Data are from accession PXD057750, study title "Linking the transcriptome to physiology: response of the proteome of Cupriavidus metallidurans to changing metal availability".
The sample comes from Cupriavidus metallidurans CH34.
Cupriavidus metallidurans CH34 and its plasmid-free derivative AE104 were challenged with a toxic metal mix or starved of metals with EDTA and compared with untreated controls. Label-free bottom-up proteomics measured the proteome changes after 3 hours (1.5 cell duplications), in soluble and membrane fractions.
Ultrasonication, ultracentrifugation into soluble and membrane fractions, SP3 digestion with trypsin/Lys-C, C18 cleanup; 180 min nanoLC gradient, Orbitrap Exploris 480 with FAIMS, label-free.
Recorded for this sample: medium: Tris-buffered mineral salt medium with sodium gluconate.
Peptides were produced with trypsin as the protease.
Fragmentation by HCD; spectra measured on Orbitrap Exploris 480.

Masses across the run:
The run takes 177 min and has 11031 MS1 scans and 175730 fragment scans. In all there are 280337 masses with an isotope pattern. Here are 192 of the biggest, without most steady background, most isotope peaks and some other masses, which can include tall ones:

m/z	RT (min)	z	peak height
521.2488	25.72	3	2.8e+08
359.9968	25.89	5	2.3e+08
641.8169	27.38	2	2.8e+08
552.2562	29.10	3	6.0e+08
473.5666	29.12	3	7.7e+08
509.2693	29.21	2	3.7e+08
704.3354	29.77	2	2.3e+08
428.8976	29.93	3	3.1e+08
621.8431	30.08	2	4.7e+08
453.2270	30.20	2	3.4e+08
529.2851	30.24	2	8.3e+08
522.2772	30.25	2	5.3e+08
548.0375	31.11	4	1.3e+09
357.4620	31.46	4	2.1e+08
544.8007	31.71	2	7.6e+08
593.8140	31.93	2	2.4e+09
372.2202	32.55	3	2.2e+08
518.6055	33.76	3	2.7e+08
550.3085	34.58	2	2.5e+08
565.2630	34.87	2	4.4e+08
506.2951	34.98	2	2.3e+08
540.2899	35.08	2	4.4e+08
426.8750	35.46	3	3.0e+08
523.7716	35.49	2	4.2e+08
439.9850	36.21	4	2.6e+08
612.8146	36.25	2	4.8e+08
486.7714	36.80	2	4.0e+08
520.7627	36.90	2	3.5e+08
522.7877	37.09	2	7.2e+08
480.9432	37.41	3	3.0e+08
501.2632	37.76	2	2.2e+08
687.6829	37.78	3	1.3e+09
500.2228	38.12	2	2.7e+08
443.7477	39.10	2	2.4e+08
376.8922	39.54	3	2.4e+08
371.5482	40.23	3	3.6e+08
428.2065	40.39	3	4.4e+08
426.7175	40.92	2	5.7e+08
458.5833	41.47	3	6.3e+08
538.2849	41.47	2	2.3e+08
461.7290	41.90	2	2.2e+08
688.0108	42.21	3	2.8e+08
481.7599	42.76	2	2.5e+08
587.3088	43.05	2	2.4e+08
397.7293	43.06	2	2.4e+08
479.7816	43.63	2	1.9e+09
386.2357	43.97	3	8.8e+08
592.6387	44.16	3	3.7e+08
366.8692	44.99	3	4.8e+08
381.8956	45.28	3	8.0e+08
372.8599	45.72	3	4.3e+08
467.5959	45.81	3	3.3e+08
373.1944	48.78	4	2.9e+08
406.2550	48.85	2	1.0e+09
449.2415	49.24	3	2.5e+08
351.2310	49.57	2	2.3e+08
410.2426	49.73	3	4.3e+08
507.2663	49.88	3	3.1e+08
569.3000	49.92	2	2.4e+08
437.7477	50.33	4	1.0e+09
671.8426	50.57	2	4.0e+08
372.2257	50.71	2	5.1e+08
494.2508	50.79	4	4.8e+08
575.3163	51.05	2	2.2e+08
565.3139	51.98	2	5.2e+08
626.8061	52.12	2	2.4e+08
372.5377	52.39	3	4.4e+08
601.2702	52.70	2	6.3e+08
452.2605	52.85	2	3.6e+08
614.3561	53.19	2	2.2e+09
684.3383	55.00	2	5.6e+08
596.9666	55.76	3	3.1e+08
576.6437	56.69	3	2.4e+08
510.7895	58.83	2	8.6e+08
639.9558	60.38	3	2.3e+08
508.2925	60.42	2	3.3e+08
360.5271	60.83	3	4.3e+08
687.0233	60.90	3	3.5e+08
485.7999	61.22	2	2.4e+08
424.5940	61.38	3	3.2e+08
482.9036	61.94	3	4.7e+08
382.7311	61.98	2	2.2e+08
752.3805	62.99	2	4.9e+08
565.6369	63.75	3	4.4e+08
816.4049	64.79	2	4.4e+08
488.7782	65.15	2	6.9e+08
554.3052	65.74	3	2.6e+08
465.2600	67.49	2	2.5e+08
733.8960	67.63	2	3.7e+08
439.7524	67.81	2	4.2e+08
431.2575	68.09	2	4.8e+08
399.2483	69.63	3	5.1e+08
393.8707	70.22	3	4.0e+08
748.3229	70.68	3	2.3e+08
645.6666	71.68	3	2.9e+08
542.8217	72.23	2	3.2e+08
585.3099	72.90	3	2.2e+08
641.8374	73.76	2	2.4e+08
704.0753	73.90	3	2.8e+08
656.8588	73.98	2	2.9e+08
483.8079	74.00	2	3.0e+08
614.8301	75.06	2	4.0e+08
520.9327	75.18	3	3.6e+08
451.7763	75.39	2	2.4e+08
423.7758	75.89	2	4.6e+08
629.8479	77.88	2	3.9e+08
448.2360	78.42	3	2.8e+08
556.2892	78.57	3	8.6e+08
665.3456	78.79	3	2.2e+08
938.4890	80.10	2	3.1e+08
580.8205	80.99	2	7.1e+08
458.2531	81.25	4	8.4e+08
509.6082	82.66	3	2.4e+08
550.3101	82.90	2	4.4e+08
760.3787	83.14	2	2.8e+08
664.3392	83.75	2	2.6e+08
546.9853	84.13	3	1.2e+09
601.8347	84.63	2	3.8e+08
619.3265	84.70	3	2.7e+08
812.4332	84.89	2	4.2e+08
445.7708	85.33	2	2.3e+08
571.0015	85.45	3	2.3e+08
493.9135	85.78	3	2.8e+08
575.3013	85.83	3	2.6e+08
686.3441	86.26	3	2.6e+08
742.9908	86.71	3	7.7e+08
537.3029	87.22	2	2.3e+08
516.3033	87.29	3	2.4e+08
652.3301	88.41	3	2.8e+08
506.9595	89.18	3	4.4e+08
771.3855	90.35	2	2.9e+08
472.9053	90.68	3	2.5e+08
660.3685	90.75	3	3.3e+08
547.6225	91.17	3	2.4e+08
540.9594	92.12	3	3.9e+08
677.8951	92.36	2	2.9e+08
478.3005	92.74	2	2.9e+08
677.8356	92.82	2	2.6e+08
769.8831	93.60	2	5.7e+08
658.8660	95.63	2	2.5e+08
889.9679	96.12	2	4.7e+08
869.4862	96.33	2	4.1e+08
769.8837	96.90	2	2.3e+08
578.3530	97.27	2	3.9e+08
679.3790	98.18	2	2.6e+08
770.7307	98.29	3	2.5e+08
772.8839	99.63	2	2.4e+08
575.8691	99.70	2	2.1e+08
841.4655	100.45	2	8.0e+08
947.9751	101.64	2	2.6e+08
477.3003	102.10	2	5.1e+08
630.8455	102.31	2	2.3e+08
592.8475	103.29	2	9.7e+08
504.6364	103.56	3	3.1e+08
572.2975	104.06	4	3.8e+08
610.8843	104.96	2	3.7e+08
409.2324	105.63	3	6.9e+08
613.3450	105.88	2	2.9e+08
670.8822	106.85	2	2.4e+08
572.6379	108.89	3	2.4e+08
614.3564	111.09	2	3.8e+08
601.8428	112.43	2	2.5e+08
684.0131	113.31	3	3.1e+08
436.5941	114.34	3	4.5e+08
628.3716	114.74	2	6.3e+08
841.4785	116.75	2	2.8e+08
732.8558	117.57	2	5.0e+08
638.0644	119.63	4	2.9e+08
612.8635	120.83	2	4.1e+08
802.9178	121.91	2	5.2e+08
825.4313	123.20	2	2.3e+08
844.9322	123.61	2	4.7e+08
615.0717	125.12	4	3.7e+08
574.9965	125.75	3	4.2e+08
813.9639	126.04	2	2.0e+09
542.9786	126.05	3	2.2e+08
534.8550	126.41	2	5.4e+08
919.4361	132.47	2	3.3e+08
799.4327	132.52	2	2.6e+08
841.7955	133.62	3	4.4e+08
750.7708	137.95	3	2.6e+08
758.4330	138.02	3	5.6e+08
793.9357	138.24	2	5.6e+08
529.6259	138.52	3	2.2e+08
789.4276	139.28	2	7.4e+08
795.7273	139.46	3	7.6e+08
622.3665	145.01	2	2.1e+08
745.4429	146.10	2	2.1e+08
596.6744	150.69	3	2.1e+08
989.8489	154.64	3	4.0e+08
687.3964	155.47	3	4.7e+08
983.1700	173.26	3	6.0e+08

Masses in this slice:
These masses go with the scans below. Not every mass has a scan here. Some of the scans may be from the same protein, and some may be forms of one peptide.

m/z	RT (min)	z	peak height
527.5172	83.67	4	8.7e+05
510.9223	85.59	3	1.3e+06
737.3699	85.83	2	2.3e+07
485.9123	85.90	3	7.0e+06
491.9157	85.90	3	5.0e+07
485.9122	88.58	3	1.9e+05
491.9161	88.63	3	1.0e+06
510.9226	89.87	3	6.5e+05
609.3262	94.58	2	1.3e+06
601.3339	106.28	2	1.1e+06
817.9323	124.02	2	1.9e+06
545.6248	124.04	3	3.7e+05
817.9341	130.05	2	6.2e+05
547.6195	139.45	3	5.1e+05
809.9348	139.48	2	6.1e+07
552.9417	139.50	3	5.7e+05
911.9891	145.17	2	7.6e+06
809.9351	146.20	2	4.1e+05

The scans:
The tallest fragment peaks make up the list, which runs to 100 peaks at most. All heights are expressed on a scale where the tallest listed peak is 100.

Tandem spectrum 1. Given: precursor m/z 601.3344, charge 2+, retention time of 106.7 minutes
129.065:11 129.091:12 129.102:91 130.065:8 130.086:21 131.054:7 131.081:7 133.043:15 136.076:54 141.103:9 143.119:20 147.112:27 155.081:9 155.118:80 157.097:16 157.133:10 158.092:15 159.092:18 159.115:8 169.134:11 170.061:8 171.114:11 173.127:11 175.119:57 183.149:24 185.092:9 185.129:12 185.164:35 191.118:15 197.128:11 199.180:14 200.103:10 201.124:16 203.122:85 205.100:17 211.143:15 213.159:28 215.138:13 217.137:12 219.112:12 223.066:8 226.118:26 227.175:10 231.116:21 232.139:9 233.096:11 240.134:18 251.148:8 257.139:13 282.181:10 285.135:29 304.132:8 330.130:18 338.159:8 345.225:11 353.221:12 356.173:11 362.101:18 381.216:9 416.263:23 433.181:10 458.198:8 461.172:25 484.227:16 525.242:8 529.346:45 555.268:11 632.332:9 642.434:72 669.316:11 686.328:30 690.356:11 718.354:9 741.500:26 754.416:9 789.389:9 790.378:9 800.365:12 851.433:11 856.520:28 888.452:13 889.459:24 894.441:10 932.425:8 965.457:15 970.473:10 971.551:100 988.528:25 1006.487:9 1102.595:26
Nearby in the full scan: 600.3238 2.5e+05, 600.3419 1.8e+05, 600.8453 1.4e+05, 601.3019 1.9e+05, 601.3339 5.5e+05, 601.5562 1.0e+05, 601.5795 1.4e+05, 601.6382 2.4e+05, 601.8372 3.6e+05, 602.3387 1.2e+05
Candidate sequences:
1. VMDDVLLAGLR | 99%
Source protein: Glutamate/aspartate transport protein (ABC superfamily, peri_bind) high affinity periplasmic solute-binding protein (gltI, Q1LEI1)
Identified fragments:
- 158.092: y1-NH3
- 175.119: y1
- 203.122: a2
- 231.116: b2
- 330.130: internal-DDV
- 345.225: y3
- 362.101: internal-MDD
- 416.263: y4
- 461.172: b4
- 529.346: y5
- 642.434: y6
- 741.500: y7
- 856.520: y8
- 971.551: y9
- 1102.595: y10

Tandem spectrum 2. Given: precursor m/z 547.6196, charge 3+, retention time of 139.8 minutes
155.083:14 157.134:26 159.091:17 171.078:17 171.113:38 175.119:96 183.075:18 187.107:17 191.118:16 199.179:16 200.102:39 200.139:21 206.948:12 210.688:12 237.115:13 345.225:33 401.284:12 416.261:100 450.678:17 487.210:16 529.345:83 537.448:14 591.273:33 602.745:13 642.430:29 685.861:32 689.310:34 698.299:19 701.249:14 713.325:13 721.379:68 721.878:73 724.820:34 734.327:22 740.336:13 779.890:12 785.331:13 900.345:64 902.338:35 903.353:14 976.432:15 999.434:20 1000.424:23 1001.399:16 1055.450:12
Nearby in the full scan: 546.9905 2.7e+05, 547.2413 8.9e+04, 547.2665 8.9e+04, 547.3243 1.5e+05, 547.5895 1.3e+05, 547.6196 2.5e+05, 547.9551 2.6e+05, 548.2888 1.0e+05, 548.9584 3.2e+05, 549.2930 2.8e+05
Compared with scan 1, the neutral mass is about 439.18 Da heavier. Recurring here: scan 1's y1, y3, y4, y5 and y6. Shifted by that mass: that scan's b4 to 900.345 (b8 here).
Candidate sequences:
1. AQAFVMDDVLLAGLR and a sodium ion in place of a proton (+21.982 Da), position not fixed by the fragments | 90%
Source protein: Glutamate/aspartate transport protein (ABC superfamily, peri_bind) high affinity periplasmic solute-binding protein (gltI, Q1LEI1)
Identified fragments:
- 171.113: internal-GL
- 175.119: y1
- 183.075: b2-NH3
- 200.102: b2
- 345.225: y3
- 416.261: y4
- 529.345: y5
- 642.430: y6
- 685.861: y12++
- 721.379: y13++
- 721.878: y13++ isotope
- 785.331: b7
- 900.345: b8
- 999.434: b9

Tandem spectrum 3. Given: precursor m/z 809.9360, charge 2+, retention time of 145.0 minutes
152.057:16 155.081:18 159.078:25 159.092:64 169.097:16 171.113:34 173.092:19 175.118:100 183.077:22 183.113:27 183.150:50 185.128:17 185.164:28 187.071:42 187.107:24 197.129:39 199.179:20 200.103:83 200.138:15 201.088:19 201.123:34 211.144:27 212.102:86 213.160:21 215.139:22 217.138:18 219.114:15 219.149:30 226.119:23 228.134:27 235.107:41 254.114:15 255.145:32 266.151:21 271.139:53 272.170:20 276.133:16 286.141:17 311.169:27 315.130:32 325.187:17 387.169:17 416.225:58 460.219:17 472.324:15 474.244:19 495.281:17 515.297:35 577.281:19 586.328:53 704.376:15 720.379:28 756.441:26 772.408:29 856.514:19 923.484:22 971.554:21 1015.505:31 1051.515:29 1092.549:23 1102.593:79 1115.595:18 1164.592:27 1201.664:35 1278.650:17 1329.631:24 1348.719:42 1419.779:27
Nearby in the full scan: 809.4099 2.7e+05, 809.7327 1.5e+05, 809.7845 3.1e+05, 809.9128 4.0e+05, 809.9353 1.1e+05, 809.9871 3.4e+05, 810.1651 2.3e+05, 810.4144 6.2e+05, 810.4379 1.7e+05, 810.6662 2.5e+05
Against scan 1, this peptide measures about 417.20 Da heavier. Recurring here: scan 1's y1, y8, y9 and y10.
Candidate sequences:
1. AQAFVMDDVLLAGLR | 99%
Source protein: Glutamate/aspartate transport protein (ABC superfamily, peri_bind) high affinity periplasmic solute-binding protein (gltI, Q1LEI1)
Identified fragments:
- 175.118: y1
- 183.077: b2-NH3
- 200.103: b2
- 254.114: b3-NH3
- 271.139: b3
- 856.514: y8
- 971.554: y9
- 1102.593: y10
- 1201.664: y11
- 1348.719: y12
- 1419.779: y13

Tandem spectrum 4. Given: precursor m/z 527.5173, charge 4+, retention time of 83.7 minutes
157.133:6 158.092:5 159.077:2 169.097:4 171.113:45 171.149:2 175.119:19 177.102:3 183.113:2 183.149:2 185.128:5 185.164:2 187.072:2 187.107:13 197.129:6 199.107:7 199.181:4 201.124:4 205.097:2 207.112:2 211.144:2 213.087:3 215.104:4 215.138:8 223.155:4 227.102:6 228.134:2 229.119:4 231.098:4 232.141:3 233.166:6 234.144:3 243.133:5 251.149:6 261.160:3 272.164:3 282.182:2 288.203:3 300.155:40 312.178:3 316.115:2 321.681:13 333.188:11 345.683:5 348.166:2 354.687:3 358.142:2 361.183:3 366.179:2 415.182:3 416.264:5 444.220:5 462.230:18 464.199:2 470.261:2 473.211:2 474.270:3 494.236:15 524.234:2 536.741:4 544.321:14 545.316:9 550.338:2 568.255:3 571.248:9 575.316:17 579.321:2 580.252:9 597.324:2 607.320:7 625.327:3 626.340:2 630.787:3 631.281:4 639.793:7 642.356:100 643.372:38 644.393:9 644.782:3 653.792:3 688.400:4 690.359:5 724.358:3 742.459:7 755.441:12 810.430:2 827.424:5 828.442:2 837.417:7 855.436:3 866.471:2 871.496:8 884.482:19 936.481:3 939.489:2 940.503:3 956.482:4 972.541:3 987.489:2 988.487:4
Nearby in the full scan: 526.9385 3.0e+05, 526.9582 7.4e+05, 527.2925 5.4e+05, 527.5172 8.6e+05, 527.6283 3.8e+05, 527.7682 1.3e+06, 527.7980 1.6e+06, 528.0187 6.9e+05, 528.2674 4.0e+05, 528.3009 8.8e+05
Candidate sequences:
1. DVYAK[+57.0215]DHGESFLLLETGR | 45%
2. DVYAKDH[+57.0215]GESFLLLETGR | 15%
3. [+57.0215]-DVYAKDHGESFLLLETGR | 5%
Source protein: Glutamate/aspartate transport protein (ABC superfamily, peri_bind) high affinity periplasmic solute-binding protein (gltI, Q1LEI1), if the peptide is right
Identified fragments under the best match:
- 158.092: y1-NH3
- 175.119: y1
- 187.107: a2
- 215.104: b2
- 232.141: y2
- 333.188: y3
- 366.179: b6-H2O++
- 444.220: y4-H2O
- 462.230: y4
- 536.741: b9++
- 571.248: b10-H2O++
- 575.316: y5
- 580.252: b10++
- 644.782: b11-H2O++
- 653.792: b11++
- 688.400: y6

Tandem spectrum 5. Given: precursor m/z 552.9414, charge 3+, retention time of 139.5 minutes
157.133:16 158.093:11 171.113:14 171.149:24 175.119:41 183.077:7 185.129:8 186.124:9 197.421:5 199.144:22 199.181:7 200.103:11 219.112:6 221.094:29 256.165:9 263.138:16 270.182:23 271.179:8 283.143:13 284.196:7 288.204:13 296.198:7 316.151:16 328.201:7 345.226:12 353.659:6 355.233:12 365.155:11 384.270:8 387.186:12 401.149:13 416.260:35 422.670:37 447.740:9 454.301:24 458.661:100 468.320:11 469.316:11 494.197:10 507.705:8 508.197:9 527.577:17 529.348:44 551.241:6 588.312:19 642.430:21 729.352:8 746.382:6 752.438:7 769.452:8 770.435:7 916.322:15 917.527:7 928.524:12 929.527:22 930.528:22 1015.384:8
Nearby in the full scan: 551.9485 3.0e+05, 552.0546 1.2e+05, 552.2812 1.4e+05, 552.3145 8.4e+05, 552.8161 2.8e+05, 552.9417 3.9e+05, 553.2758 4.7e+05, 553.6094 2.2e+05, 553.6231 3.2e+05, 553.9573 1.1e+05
Relative to scan 2, this peptide measures about 15.97 Da heavier. Recurring here: scan 2's b2, y1, y3, y4, y5 and y6. Shifted by that mass, divided by the ion's charge: that scan's b8 to 916.322, b9 to 1015.384, y13++ to 729.352.
Candidate sequences:
1. AQAFVMDDVLLAGLR and a calcium ion in place of two protons (+37.947 Da), position not fixed by the fragments | 90%
Source protein: Glutamate/aspartate transport protein (ABC superfamily, peri_bind) high affinity periplasmic solute-binding protein (gltI, Q1LEI1)
Identified fragments:
- 158.093: y1-NH3
- 175.119: y1
- 183.077: b2-NH3
- 200.103: b2
- 271.179: y2-NH3
- 288.204: y2
- 328.201: y3-NH3
- 345.226: y3
- 355.233: internal-LLAG
- 416.260: y4
- 447.740: y8++
- 529.348: y5
- 642.430: y6
- 729.352: y13++
- 916.322: b8
- 1015.384: b9

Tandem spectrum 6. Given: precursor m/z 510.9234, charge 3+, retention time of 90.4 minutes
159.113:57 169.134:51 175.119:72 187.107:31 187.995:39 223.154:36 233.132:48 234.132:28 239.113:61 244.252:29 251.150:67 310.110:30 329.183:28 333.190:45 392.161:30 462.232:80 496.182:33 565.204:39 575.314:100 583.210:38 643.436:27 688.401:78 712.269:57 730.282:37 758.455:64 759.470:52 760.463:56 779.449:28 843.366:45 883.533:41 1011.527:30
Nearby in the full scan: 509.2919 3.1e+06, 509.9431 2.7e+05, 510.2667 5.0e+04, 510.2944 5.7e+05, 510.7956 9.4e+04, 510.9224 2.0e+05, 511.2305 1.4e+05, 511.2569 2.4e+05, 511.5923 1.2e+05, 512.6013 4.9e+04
Candidate sequences:
1. [+57.0215]-DHGESFLLLETGR | 70%
2. DH[+57.0215]GESFLLLETGR | 5%
Source protein: Glutamate/aspartate transport protein (ABC superfamily, peri_bind) high affinity periplasmic solute-binding protein (gltI, Q1LEI1), if the peptide is right
Identified fragments under the best match:
- 175.119: y1
- 310.110: b2
- 333.190: y3
- 462.232: y4
- 496.182: b4
- 565.204: b5-H2O
- 575.314: y5
- 583.210: b5
- 688.401: y6
- 712.269: b6-H2O
- 730.282: b6
- 843.366: b7

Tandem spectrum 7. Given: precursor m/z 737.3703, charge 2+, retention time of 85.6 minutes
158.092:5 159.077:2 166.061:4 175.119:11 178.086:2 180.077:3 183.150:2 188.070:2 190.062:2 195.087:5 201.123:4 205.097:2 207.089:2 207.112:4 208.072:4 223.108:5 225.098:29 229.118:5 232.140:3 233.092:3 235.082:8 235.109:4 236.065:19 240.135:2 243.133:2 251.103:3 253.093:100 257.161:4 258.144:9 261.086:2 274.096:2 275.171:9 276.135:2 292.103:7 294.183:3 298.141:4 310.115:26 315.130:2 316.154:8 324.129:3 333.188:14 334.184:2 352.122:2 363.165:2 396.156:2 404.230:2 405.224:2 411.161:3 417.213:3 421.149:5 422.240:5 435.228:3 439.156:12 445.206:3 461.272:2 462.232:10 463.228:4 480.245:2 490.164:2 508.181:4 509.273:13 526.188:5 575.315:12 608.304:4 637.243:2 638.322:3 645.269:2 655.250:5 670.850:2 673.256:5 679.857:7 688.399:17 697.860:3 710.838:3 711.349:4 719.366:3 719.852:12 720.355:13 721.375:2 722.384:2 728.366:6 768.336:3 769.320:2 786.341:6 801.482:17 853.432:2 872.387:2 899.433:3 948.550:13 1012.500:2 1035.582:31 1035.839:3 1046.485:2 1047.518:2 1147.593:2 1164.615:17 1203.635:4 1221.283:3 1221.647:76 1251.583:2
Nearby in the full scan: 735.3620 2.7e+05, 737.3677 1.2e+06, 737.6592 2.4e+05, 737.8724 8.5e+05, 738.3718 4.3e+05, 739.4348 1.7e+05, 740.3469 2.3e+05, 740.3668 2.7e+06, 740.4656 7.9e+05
Candidate sequences:
1. DHGESFLLLETGR | 99%
Source protein: Glutamate/aspartate transport protein (ABC superfamily, peri_bind) high affinity periplasmic solute-binding protein (gltI, Q1LEI1)
Identified fragments:
- 158.092: y1-NH3
- 159.077: internal-TG
- 175.119: y1
- 195.087: internal-HG
- 207.112: internal-SF-CO
- 225.098: a2
- 232.140: y2
- 235.082: b2-H2O
- 235.109: internal-SF
- 243.133: internal-LE
- 253.093: b2
- 292.103: b3-H2O
- 310.115: b3
- 324.129: internal-HGE
- 333.188: y3
- 411.161: a4
- 421.149: b4-H2O
- 439.156: b4
- 445.206: y4-NH3
- 461.272: internal-SFLL
- 462.232: y4
- 508.181: b5-H2O
- 526.188: b5
- 575.315: y5
- 655.250: b6-H2O
- 670.850: y12-H2O++
- 673.256: b6
- 679.857: y12++
- 688.399: y6
- 728.366: prec-H2O++
- 768.336: b7-H2O
- 786.341: b7
- 801.482: y7
- 899.433: b8
- 948.550: y8
- 1012.500: b9
- 1035.582: y9
- 1147.593: y10-NH3
- 1164.615: y10
- 1203.635: y11-H2O
- 1221.647: y11

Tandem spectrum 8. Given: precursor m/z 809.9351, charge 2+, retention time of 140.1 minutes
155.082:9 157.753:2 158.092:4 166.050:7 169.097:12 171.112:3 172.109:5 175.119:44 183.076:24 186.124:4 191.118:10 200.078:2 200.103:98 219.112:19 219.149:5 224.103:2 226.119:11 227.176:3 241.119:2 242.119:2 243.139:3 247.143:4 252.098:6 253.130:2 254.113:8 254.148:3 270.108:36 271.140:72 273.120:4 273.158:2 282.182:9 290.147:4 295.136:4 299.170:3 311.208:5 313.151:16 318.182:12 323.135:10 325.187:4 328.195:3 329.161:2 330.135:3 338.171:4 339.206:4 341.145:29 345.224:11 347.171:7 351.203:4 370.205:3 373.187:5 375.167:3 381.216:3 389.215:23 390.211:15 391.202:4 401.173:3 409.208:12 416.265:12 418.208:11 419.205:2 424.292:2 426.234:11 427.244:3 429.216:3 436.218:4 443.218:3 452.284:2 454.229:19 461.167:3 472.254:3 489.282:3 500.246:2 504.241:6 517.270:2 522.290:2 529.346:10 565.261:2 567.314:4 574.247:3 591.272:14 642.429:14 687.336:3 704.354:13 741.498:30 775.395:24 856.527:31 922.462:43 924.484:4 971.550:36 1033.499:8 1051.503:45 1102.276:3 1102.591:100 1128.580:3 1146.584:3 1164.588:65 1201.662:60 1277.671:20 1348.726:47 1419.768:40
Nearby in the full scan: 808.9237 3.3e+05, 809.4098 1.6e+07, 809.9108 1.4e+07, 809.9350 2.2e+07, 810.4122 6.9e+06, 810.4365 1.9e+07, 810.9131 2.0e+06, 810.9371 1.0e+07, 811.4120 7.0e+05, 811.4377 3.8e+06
The same precursor as scan 3, but 5 min earlier. The peaks in common include scan 3's b3, y1, y8, y9, y10, y11, y12 and y13.
Candidate sequences:
1. AQAFVMDDVLLAGLR | 99%
Source protein: Glutamate/aspartate transport protein (ABC superfamily, peri_bind) high affinity periplasmic solute-binding protein (gltI, Q1LEI1)
Identified fragments:
- 158.092: y1-NH3
- 171.112: internal-GL
- 172.109: a2
- 175.119: y1
- 183.076: b2-NH3
- 191.118: internal-AF-CO
- 200.103: b2
- 219.112: internal-AF
- 219.149: internal-FV-CO
- 227.176: internal-LL
- 247.143: internal-FV
- 253.130: b3-H2O
- 254.113: b3-NH3
- 271.140: b3
- 318.182: internal-AFV
- 328.195: y3-NH3
- 345.224: y3
- 347.171: internal-QAF
- 390.211: a4
- 416.265: y4
- 418.208: b4
- 461.167: internal-VMDD
- 500.246: b5-NH3
- 529.346: y5
- 642.429: y6
- 741.498: y7
- 856.527: y8
- 971.550: y9
- 1102.591: y10
- 1201.662: y11
- 1348.726: y12
- 1419.768: y13
Probably co-isolated: DGPALLEFAISDVDR (2+, m/z 809.41): b3 270.108, y2 290.147, b4 341.145, y3 389.215, b5 454.229, y4 504.241, b6 567.314, y5 591.272, y6 704.354, y7 775.395, y8 922.462, y9 1051.503, y10 1164.588, y11 1277.671

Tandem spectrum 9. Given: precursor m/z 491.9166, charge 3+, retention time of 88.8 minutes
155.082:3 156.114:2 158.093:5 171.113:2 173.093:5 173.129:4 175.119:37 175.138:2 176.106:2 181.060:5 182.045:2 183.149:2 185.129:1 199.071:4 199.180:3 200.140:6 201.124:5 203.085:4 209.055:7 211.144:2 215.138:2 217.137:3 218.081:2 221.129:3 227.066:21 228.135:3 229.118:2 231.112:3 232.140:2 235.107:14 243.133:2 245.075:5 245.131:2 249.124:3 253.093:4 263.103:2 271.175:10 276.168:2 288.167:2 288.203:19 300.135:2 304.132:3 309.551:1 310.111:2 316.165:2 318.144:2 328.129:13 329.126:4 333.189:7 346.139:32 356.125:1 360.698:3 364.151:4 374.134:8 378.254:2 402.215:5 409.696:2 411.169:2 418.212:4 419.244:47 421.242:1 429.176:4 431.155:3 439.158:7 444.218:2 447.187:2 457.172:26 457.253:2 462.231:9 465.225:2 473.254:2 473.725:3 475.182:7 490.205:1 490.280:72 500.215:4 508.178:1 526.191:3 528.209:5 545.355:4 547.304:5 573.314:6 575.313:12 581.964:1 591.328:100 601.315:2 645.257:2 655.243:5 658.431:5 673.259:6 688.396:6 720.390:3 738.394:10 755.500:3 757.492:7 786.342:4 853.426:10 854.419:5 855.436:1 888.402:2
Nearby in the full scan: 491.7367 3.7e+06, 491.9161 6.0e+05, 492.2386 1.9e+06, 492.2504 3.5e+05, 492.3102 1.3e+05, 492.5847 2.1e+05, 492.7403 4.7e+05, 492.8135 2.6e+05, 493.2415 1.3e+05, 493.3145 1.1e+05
The same neutral mass as scan 7, in a different charge state, but 3 min later. Shared peaks include that scan's b6, b7, y1, y2, y3, y4, y5 and y6.
Candidate sequences:
1. DHGESFLLLETGR | 99%
Source protein: Glutamate/aspartate transport protein (ABC superfamily, peri_bind) high affinity periplasmic solute-binding protein (gltI, Q1LEI1)
Identified fragments:
- 158.093: y1-NH3
- 175.119: y1
- 232.140: y2
- 253.093: b2
- 310.111: b3
- 316.165: y3-NH3
- 328.129: b6-H2O++
- 333.189: y3
- 439.158: b4
- 444.218: y4-H2O
- 462.231: y4
- 508.178: b5-H2O
- 526.191: b5
- 575.313: y5
- 655.243: b6-H2O
- 673.259: b6
- 688.396: y6
- 786.342: b7

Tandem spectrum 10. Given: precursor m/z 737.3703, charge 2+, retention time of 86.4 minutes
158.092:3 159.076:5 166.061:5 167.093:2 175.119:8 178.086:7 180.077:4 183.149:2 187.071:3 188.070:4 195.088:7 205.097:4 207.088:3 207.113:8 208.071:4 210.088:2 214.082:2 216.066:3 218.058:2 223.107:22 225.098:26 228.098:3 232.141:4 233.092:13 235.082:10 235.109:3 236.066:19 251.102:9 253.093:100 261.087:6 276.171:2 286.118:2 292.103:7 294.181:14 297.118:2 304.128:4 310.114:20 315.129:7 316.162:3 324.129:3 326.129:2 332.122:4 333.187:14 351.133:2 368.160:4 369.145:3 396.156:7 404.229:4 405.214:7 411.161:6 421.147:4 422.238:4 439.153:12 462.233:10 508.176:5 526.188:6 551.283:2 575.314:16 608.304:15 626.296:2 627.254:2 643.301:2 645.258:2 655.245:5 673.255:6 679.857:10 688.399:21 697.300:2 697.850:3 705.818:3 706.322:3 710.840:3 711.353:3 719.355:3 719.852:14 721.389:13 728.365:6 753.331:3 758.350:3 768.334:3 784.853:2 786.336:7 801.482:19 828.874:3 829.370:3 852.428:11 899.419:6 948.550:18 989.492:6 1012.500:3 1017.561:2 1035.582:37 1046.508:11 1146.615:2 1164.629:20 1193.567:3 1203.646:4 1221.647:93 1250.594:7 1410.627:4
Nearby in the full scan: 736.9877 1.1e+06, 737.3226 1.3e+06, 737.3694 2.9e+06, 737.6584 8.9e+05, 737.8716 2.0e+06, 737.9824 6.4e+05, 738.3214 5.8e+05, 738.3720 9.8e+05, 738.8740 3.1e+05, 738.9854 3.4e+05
Same precursor as scan 7. Recurring here: that scan's y5, y6, y7, y8, y9, y10, y11 and y12++.
Candidate sequences:
1. DHGESFLLLETGR | 99%
Source protein: Glutamate/aspartate transport protein (ABC superfamily, peri_bind) high affinity periplasmic solute-binding protein (gltI, Q1LEI1)
Identified fragments:
- 158.092: y1-NH3
- 159.076: internal-TG
- 167.093: internal-HG-CO
- 175.119: y1
- 187.071: internal-GE
- 195.088: internal-HG
- 207.113: internal-SF-CO
- 225.098: a2
- 232.141: y2
- 235.082: b2-H2O
- 235.109: internal-SF
- 253.093: b2
- 292.103: b3-H2O
- 310.114: b3
- 316.162: y3-NH3
- 324.129: internal-HGE
- 333.187: y3
- 411.161: a4
- 421.147: b4-H2O
- 439.153: b4
- 462.233: y4
- 508.176: b5-H2O
- 526.188: b5
- 575.314: y5
- 645.258: a6
- 655.245: b6-H2O
- 673.255: b6
- 679.857: y12++
- 688.399: y6
- 728.365: prec-H2O++
- 758.350: a7
- 768.334: b7-H2O
- 786.336: b7
- 801.482: y7
- 899.419: b8
- 948.550: y8
- 1012.500: b9
- 1035.582: y9
- 1146.615: y10-H2O
- 1164.629: y10
- 1203.646: y11-H2O
- 1221.647: y11

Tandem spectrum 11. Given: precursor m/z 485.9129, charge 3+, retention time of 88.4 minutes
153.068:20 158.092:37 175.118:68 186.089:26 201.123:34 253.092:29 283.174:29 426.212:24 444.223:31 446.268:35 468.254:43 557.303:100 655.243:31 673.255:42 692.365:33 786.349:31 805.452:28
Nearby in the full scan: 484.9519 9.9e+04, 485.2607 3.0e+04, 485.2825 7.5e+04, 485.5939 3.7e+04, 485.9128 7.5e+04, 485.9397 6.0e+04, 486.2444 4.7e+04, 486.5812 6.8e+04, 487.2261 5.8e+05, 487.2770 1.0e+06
Relative to scan 7, this peptide measures about 18.01 Da lighter. The peaks in common include that scan's b2, b6, b7 and y1. Shifted by that mass: that scan's y4 to 444.223, y5 to 557.303.
Candidate sequences:
1. DHGESFLLLET[-18.0106]GR | 70%
2. DHGESFLLLE[-18.0106]TGR | 20%
Source protein: Glutamate/aspartate transport protein (ABC superfamily, peri_bind) high affinity periplasmic solute-binding protein (gltI, Q1LEI1)
Identified fragments under the best match:
- 158.092: y3++
- 175.118: y1
- 253.092: b2
- 426.212: y4-H2O
- 444.223: y4
- 557.303: y5
- 655.243: b6-H2O
- 673.255: b6
- 786.349: b7

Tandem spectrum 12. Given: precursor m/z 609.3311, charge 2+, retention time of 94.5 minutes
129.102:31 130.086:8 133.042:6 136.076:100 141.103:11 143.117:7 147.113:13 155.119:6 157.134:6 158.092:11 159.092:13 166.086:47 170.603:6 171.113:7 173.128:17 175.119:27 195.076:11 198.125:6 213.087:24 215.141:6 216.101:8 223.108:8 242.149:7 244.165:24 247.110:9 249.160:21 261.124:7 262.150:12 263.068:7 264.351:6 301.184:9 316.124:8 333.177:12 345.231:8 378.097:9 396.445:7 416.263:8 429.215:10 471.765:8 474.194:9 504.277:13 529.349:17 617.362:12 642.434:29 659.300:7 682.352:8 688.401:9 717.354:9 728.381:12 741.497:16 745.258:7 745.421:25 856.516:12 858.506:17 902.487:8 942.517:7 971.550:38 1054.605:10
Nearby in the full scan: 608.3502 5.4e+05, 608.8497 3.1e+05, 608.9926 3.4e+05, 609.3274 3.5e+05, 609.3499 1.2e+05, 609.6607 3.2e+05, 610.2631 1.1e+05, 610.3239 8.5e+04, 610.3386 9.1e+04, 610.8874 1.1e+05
Relative to scan 1, the neutral mass is about 15.99 Da heavier. The peaks in common include scan 1's y1, y3, y4, y5, y6, y7, y8 and y9. Shifted by that mass: scan 1's b2 to 247.110.
Candidate sequences:
1. VM[+15.9949]DDVLLAGLR | 99%
Source protein: Glutamate/aspartate transport protein (ABC superfamily, peri_bind) high affinity periplasmic solute-binding protein (gltI, Q1LEI1)
Identified fragments:
- 158.092: y1-NH3
- 175.119: y1
- 242.149: internal-LAG
- 247.110: b2
- 345.231: y3
- 378.097: internal-M[+15.9949]DD
- 416.263: y4
- 529.349: y5
- 642.434: y6
- 741.497: y7
- 856.516: y8
- 971.550: y9

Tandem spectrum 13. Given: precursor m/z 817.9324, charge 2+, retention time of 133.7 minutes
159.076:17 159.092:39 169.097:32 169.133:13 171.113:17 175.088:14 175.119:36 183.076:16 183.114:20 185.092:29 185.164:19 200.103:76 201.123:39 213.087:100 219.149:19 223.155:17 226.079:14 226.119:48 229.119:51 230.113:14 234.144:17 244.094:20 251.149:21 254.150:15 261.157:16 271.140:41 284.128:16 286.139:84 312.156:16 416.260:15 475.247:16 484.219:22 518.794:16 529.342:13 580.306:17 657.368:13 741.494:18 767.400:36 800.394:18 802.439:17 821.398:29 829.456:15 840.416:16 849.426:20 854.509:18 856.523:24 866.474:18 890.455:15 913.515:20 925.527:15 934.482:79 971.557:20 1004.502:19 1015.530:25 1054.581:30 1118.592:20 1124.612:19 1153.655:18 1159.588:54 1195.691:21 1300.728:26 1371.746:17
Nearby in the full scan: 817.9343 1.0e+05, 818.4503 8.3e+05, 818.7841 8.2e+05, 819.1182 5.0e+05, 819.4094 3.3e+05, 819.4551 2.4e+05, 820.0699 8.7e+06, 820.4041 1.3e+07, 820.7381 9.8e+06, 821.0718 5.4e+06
Compared with scan 3, this peptide measures about 15.99 Da heavier. Recurring here: that scan's b2, b3, y1, y8 and y9. Shifted by that mass: that scan's y10 to 1118.592.
Candidate sequences:
1. AQAFVM[+15.9949]DDVLLAGLR | 99%
Source protein: Glutamate/aspartate transport protein (ABC superfamily, peri_bind) high affinity periplasmic solute-binding protein (gltI, Q1LEI1)
Identified fragments:
- 175.119: y1
- 183.076: b2-NH3
- 200.103: b2
- 271.140: b3
- 416.260: y4
- 529.342: y5
- 741.494: y7
- 856.523: y8
- 971.557: y9
- 1054.581: y10-CH4SO
- 1118.592: y10
- 1153.655: y11-CH4SO
- 1300.728: y12-CH4SO

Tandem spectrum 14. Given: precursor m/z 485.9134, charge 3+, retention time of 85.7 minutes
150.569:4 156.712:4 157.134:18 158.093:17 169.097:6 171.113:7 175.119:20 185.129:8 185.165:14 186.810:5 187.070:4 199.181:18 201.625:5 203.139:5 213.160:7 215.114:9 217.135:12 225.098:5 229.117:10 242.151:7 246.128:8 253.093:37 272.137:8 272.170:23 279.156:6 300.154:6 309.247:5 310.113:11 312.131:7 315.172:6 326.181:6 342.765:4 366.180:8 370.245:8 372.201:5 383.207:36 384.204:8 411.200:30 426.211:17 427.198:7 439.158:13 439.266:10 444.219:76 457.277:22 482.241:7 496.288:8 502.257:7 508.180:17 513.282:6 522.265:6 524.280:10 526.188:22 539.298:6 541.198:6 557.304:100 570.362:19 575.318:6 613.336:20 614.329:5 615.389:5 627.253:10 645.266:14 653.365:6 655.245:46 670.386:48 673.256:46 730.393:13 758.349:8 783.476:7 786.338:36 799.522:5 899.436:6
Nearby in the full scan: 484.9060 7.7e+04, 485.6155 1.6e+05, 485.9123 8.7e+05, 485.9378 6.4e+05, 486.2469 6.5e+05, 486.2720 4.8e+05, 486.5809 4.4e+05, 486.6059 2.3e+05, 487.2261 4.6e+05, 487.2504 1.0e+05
Compared with scan 7, this peptide measures about 18.01 Da lighter. Recurring here: scan 7's b2, b3, b4, b5, b6, b7, b8 and y1. Shifted by that mass: scan 7's y3 to 315.172, y4 to 444.219, y5 to 557.304, y6 to 670.386, y7 to 783.476.
Candidate sequences:
1. DHGESFLLLET[-18.0106]GR | 80%
2. DHGESFLLLE[-18.0106]TGR | 10%
Source protein: Glutamate/aspartate transport protein (ABC superfamily, peri_bind) high affinity periplasmic solute-binding protein (gltI, Q1LEI1)
Identified fragments under the best match:
- 158.093: y3++
- 175.119: y1
- 187.070: internal-GE
- 215.114: y2-NH3
- 225.098: a2
- 253.093: b2
- 279.156: y5++
- 310.113: b3
- 315.172: y3
- 426.211: y4-H2O
- 427.198: y4-NH3
- 439.158: b4
- 444.219: y4
- 508.180: b5-H2O
- 526.188: b5
- 539.298: y5-H2O
- 557.304: y5
- 645.266: a6
- 653.365: y6-NH3
- 655.245: b6-H2O
- 670.386: y6
- 673.256: b6
- 758.349: a7
- 783.476: y7
- 786.338: b7
- 899.436: b8

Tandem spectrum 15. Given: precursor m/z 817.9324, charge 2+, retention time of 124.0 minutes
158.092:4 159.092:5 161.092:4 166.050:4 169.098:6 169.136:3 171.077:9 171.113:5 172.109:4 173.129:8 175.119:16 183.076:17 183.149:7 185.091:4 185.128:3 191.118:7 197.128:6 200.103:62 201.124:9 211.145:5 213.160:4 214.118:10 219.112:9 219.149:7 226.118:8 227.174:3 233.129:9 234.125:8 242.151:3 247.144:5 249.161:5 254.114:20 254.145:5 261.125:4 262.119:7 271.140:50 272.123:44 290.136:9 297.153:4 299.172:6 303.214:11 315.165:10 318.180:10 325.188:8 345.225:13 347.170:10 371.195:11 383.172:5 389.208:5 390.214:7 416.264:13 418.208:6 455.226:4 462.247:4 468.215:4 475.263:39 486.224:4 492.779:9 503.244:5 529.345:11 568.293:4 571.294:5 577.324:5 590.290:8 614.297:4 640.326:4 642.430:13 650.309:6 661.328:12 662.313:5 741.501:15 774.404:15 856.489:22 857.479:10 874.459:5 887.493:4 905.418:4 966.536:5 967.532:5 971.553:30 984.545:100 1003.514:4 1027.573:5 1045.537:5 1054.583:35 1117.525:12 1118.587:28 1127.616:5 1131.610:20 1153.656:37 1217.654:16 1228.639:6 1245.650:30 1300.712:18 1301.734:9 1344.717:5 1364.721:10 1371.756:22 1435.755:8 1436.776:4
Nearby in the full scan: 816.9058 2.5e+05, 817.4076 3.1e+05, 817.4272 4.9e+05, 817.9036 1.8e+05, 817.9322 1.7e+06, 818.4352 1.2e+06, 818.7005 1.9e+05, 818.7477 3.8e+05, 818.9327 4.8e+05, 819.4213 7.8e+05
The same precursor as scan 13, but 10 min earlier. Shared peaks include that scan's b2, b3, y1, y4, y5, y7, y9 and y10.
Candidate sequences:
1. AQAFVM[+15.9949]DDVLLAGLR | 99%
Source protein: Glutamate/aspartate transport protein (ABC superfamily, peri_bind) high affinity periplasmic solute-binding protein (gltI, Q1LEI1)
Identified fragments:
- 158.092: y1-NH3
- 172.109: a2
- 175.119: y1
- 183.076: b2-NH3
- 200.103: b2
- 242.151: internal-LAG
- 254.114: b3-NH3
- 271.140: b3
- 318.180: internal-AFV
- 345.225: y3
- 347.170: internal-QAF
- 390.214: a4
- 416.264: y4
- 418.208: b4
- 529.345: y5
- 642.430: y6
- 741.501: y7
- 971.553: y9
- 1054.583: y10-CH4SO
- 1118.587: y10
- 1153.656: y11-CH4SO
- 1217.654: y11
- 1364.721: y12
- 1371.756: y13-CH4SO
- 1435.755: y13

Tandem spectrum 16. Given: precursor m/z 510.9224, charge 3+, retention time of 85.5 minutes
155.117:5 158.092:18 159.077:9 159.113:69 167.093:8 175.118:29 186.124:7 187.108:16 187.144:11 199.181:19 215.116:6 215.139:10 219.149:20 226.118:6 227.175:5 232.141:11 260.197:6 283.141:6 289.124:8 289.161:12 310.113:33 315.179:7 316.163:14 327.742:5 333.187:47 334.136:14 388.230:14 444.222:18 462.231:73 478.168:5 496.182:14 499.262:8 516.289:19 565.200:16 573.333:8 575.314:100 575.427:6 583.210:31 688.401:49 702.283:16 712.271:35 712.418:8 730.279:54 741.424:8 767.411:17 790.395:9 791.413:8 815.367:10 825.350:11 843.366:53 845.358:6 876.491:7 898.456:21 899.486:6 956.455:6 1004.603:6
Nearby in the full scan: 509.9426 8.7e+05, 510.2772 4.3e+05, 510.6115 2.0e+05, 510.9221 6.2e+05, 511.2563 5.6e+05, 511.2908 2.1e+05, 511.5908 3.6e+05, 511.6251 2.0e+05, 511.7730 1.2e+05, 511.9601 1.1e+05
Compared with scan 9, this peptide measures about 57.02 Da heavier. Recurring here: scan 9's y1, y2, y3, y4, y5 and y6. Moved by the same mass: that scan's b2 to 310.113, b4 to 496.182, b5 to 583.210, b6 to 730.279, b7 to 843.366.
Candidate sequences:
1. [+57.0215]-DHGESFLLLETGR | 60%
2. DH[+57.0215]GESFLLLETGR | 10%
Source protein: Glutamate/aspartate transport protein (ABC superfamily, peri_bind) high affinity periplasmic solute-binding protein (gltI, Q1LEI1), if the peptide is right
Identified fragments under the best match:
- 158.092: y1-NH3
- 159.077: internal-TG
- 175.118: y1
- 199.181: internal-LL-CO
- 215.116: y2-NH3
- 227.175: internal-LL
- 232.141: y2
- 310.113: b2
- 315.179: y3-H2O
- 316.163: y3-NH3
- 333.187: y3
- 444.222: y4-H2O
- 462.231: y4
- 478.168: b4-H2O
- 496.182: b4
- 565.200: b5-H2O
- 575.314: y5
- 583.210: b5
- 688.401: y6
- 702.283: a6
- 712.271: b6-H2O
- 730.279: b6
- 815.367: a7
- 825.350: b7-H2O
- 843.366: b7
- 956.455: b8

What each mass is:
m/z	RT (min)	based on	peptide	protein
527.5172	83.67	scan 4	DVYAK[+57.0215]DHGESFLLLETGR (only a guess)	gltI, if the peptide is right
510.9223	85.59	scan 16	[+57.0215]-DHGESFLLLETGR (uncertain)	gltI, if the peptide is right
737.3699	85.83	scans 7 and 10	DHGESFLLLETGR	gltI
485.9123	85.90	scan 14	DHGESFLLLET[-18.0106]GR (site uncertain)	gltI
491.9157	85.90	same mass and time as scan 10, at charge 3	DHGESFLLLETGR	gltI
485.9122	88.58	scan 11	DHGESFLLLET[-18.0106]GR (site uncertain)	gltI
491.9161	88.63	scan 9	DHGESFLLLETGR	gltI
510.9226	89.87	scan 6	[+57.0215]-DHGESFLLLETGR (uncertain)	gltI, if the peptide is right
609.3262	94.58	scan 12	VM[+15.9949]DDVLLAGLR	gltI
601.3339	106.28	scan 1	VMDDVLLAGLR	gltI
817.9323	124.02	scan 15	AQAFVM[+15.9949]DDVLLAGLR	gltI
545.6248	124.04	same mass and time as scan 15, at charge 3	AQAFVM[+15.9949]DDVLLAGLR	gltI
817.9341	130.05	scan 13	AQAFVM[+15.9949]DDVLLAGLR	gltI
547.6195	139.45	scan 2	AQAFVMDDVLLAGLR, carrying a sodium ion in place of a proton (+21.982 Da) at an undetermined site	gltI
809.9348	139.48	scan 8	AQAFVMDDVLLAGLR	gltI
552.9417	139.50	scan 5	AQAFVMDDVLLAGLR plus a calcium ion in place of two protons (+37.947 Da), site not determined	gltI
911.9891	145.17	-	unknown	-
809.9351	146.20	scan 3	AQAFVMDDVLLAGLR	gltI

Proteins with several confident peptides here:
- Scans 1, 2, 3, 5, 7, 8, 9, 10, 11, 12, 13, 14 and 15: 3 peptides of Glutamate/aspartate transport protein (ABC superfamily, peri_bind) high affinity periplasmic solute-binding protein (gltI, Q1LEI1). These scans cover residues 188-215 of its 304 residues. Scans 4, 6 and 16 may belong here too.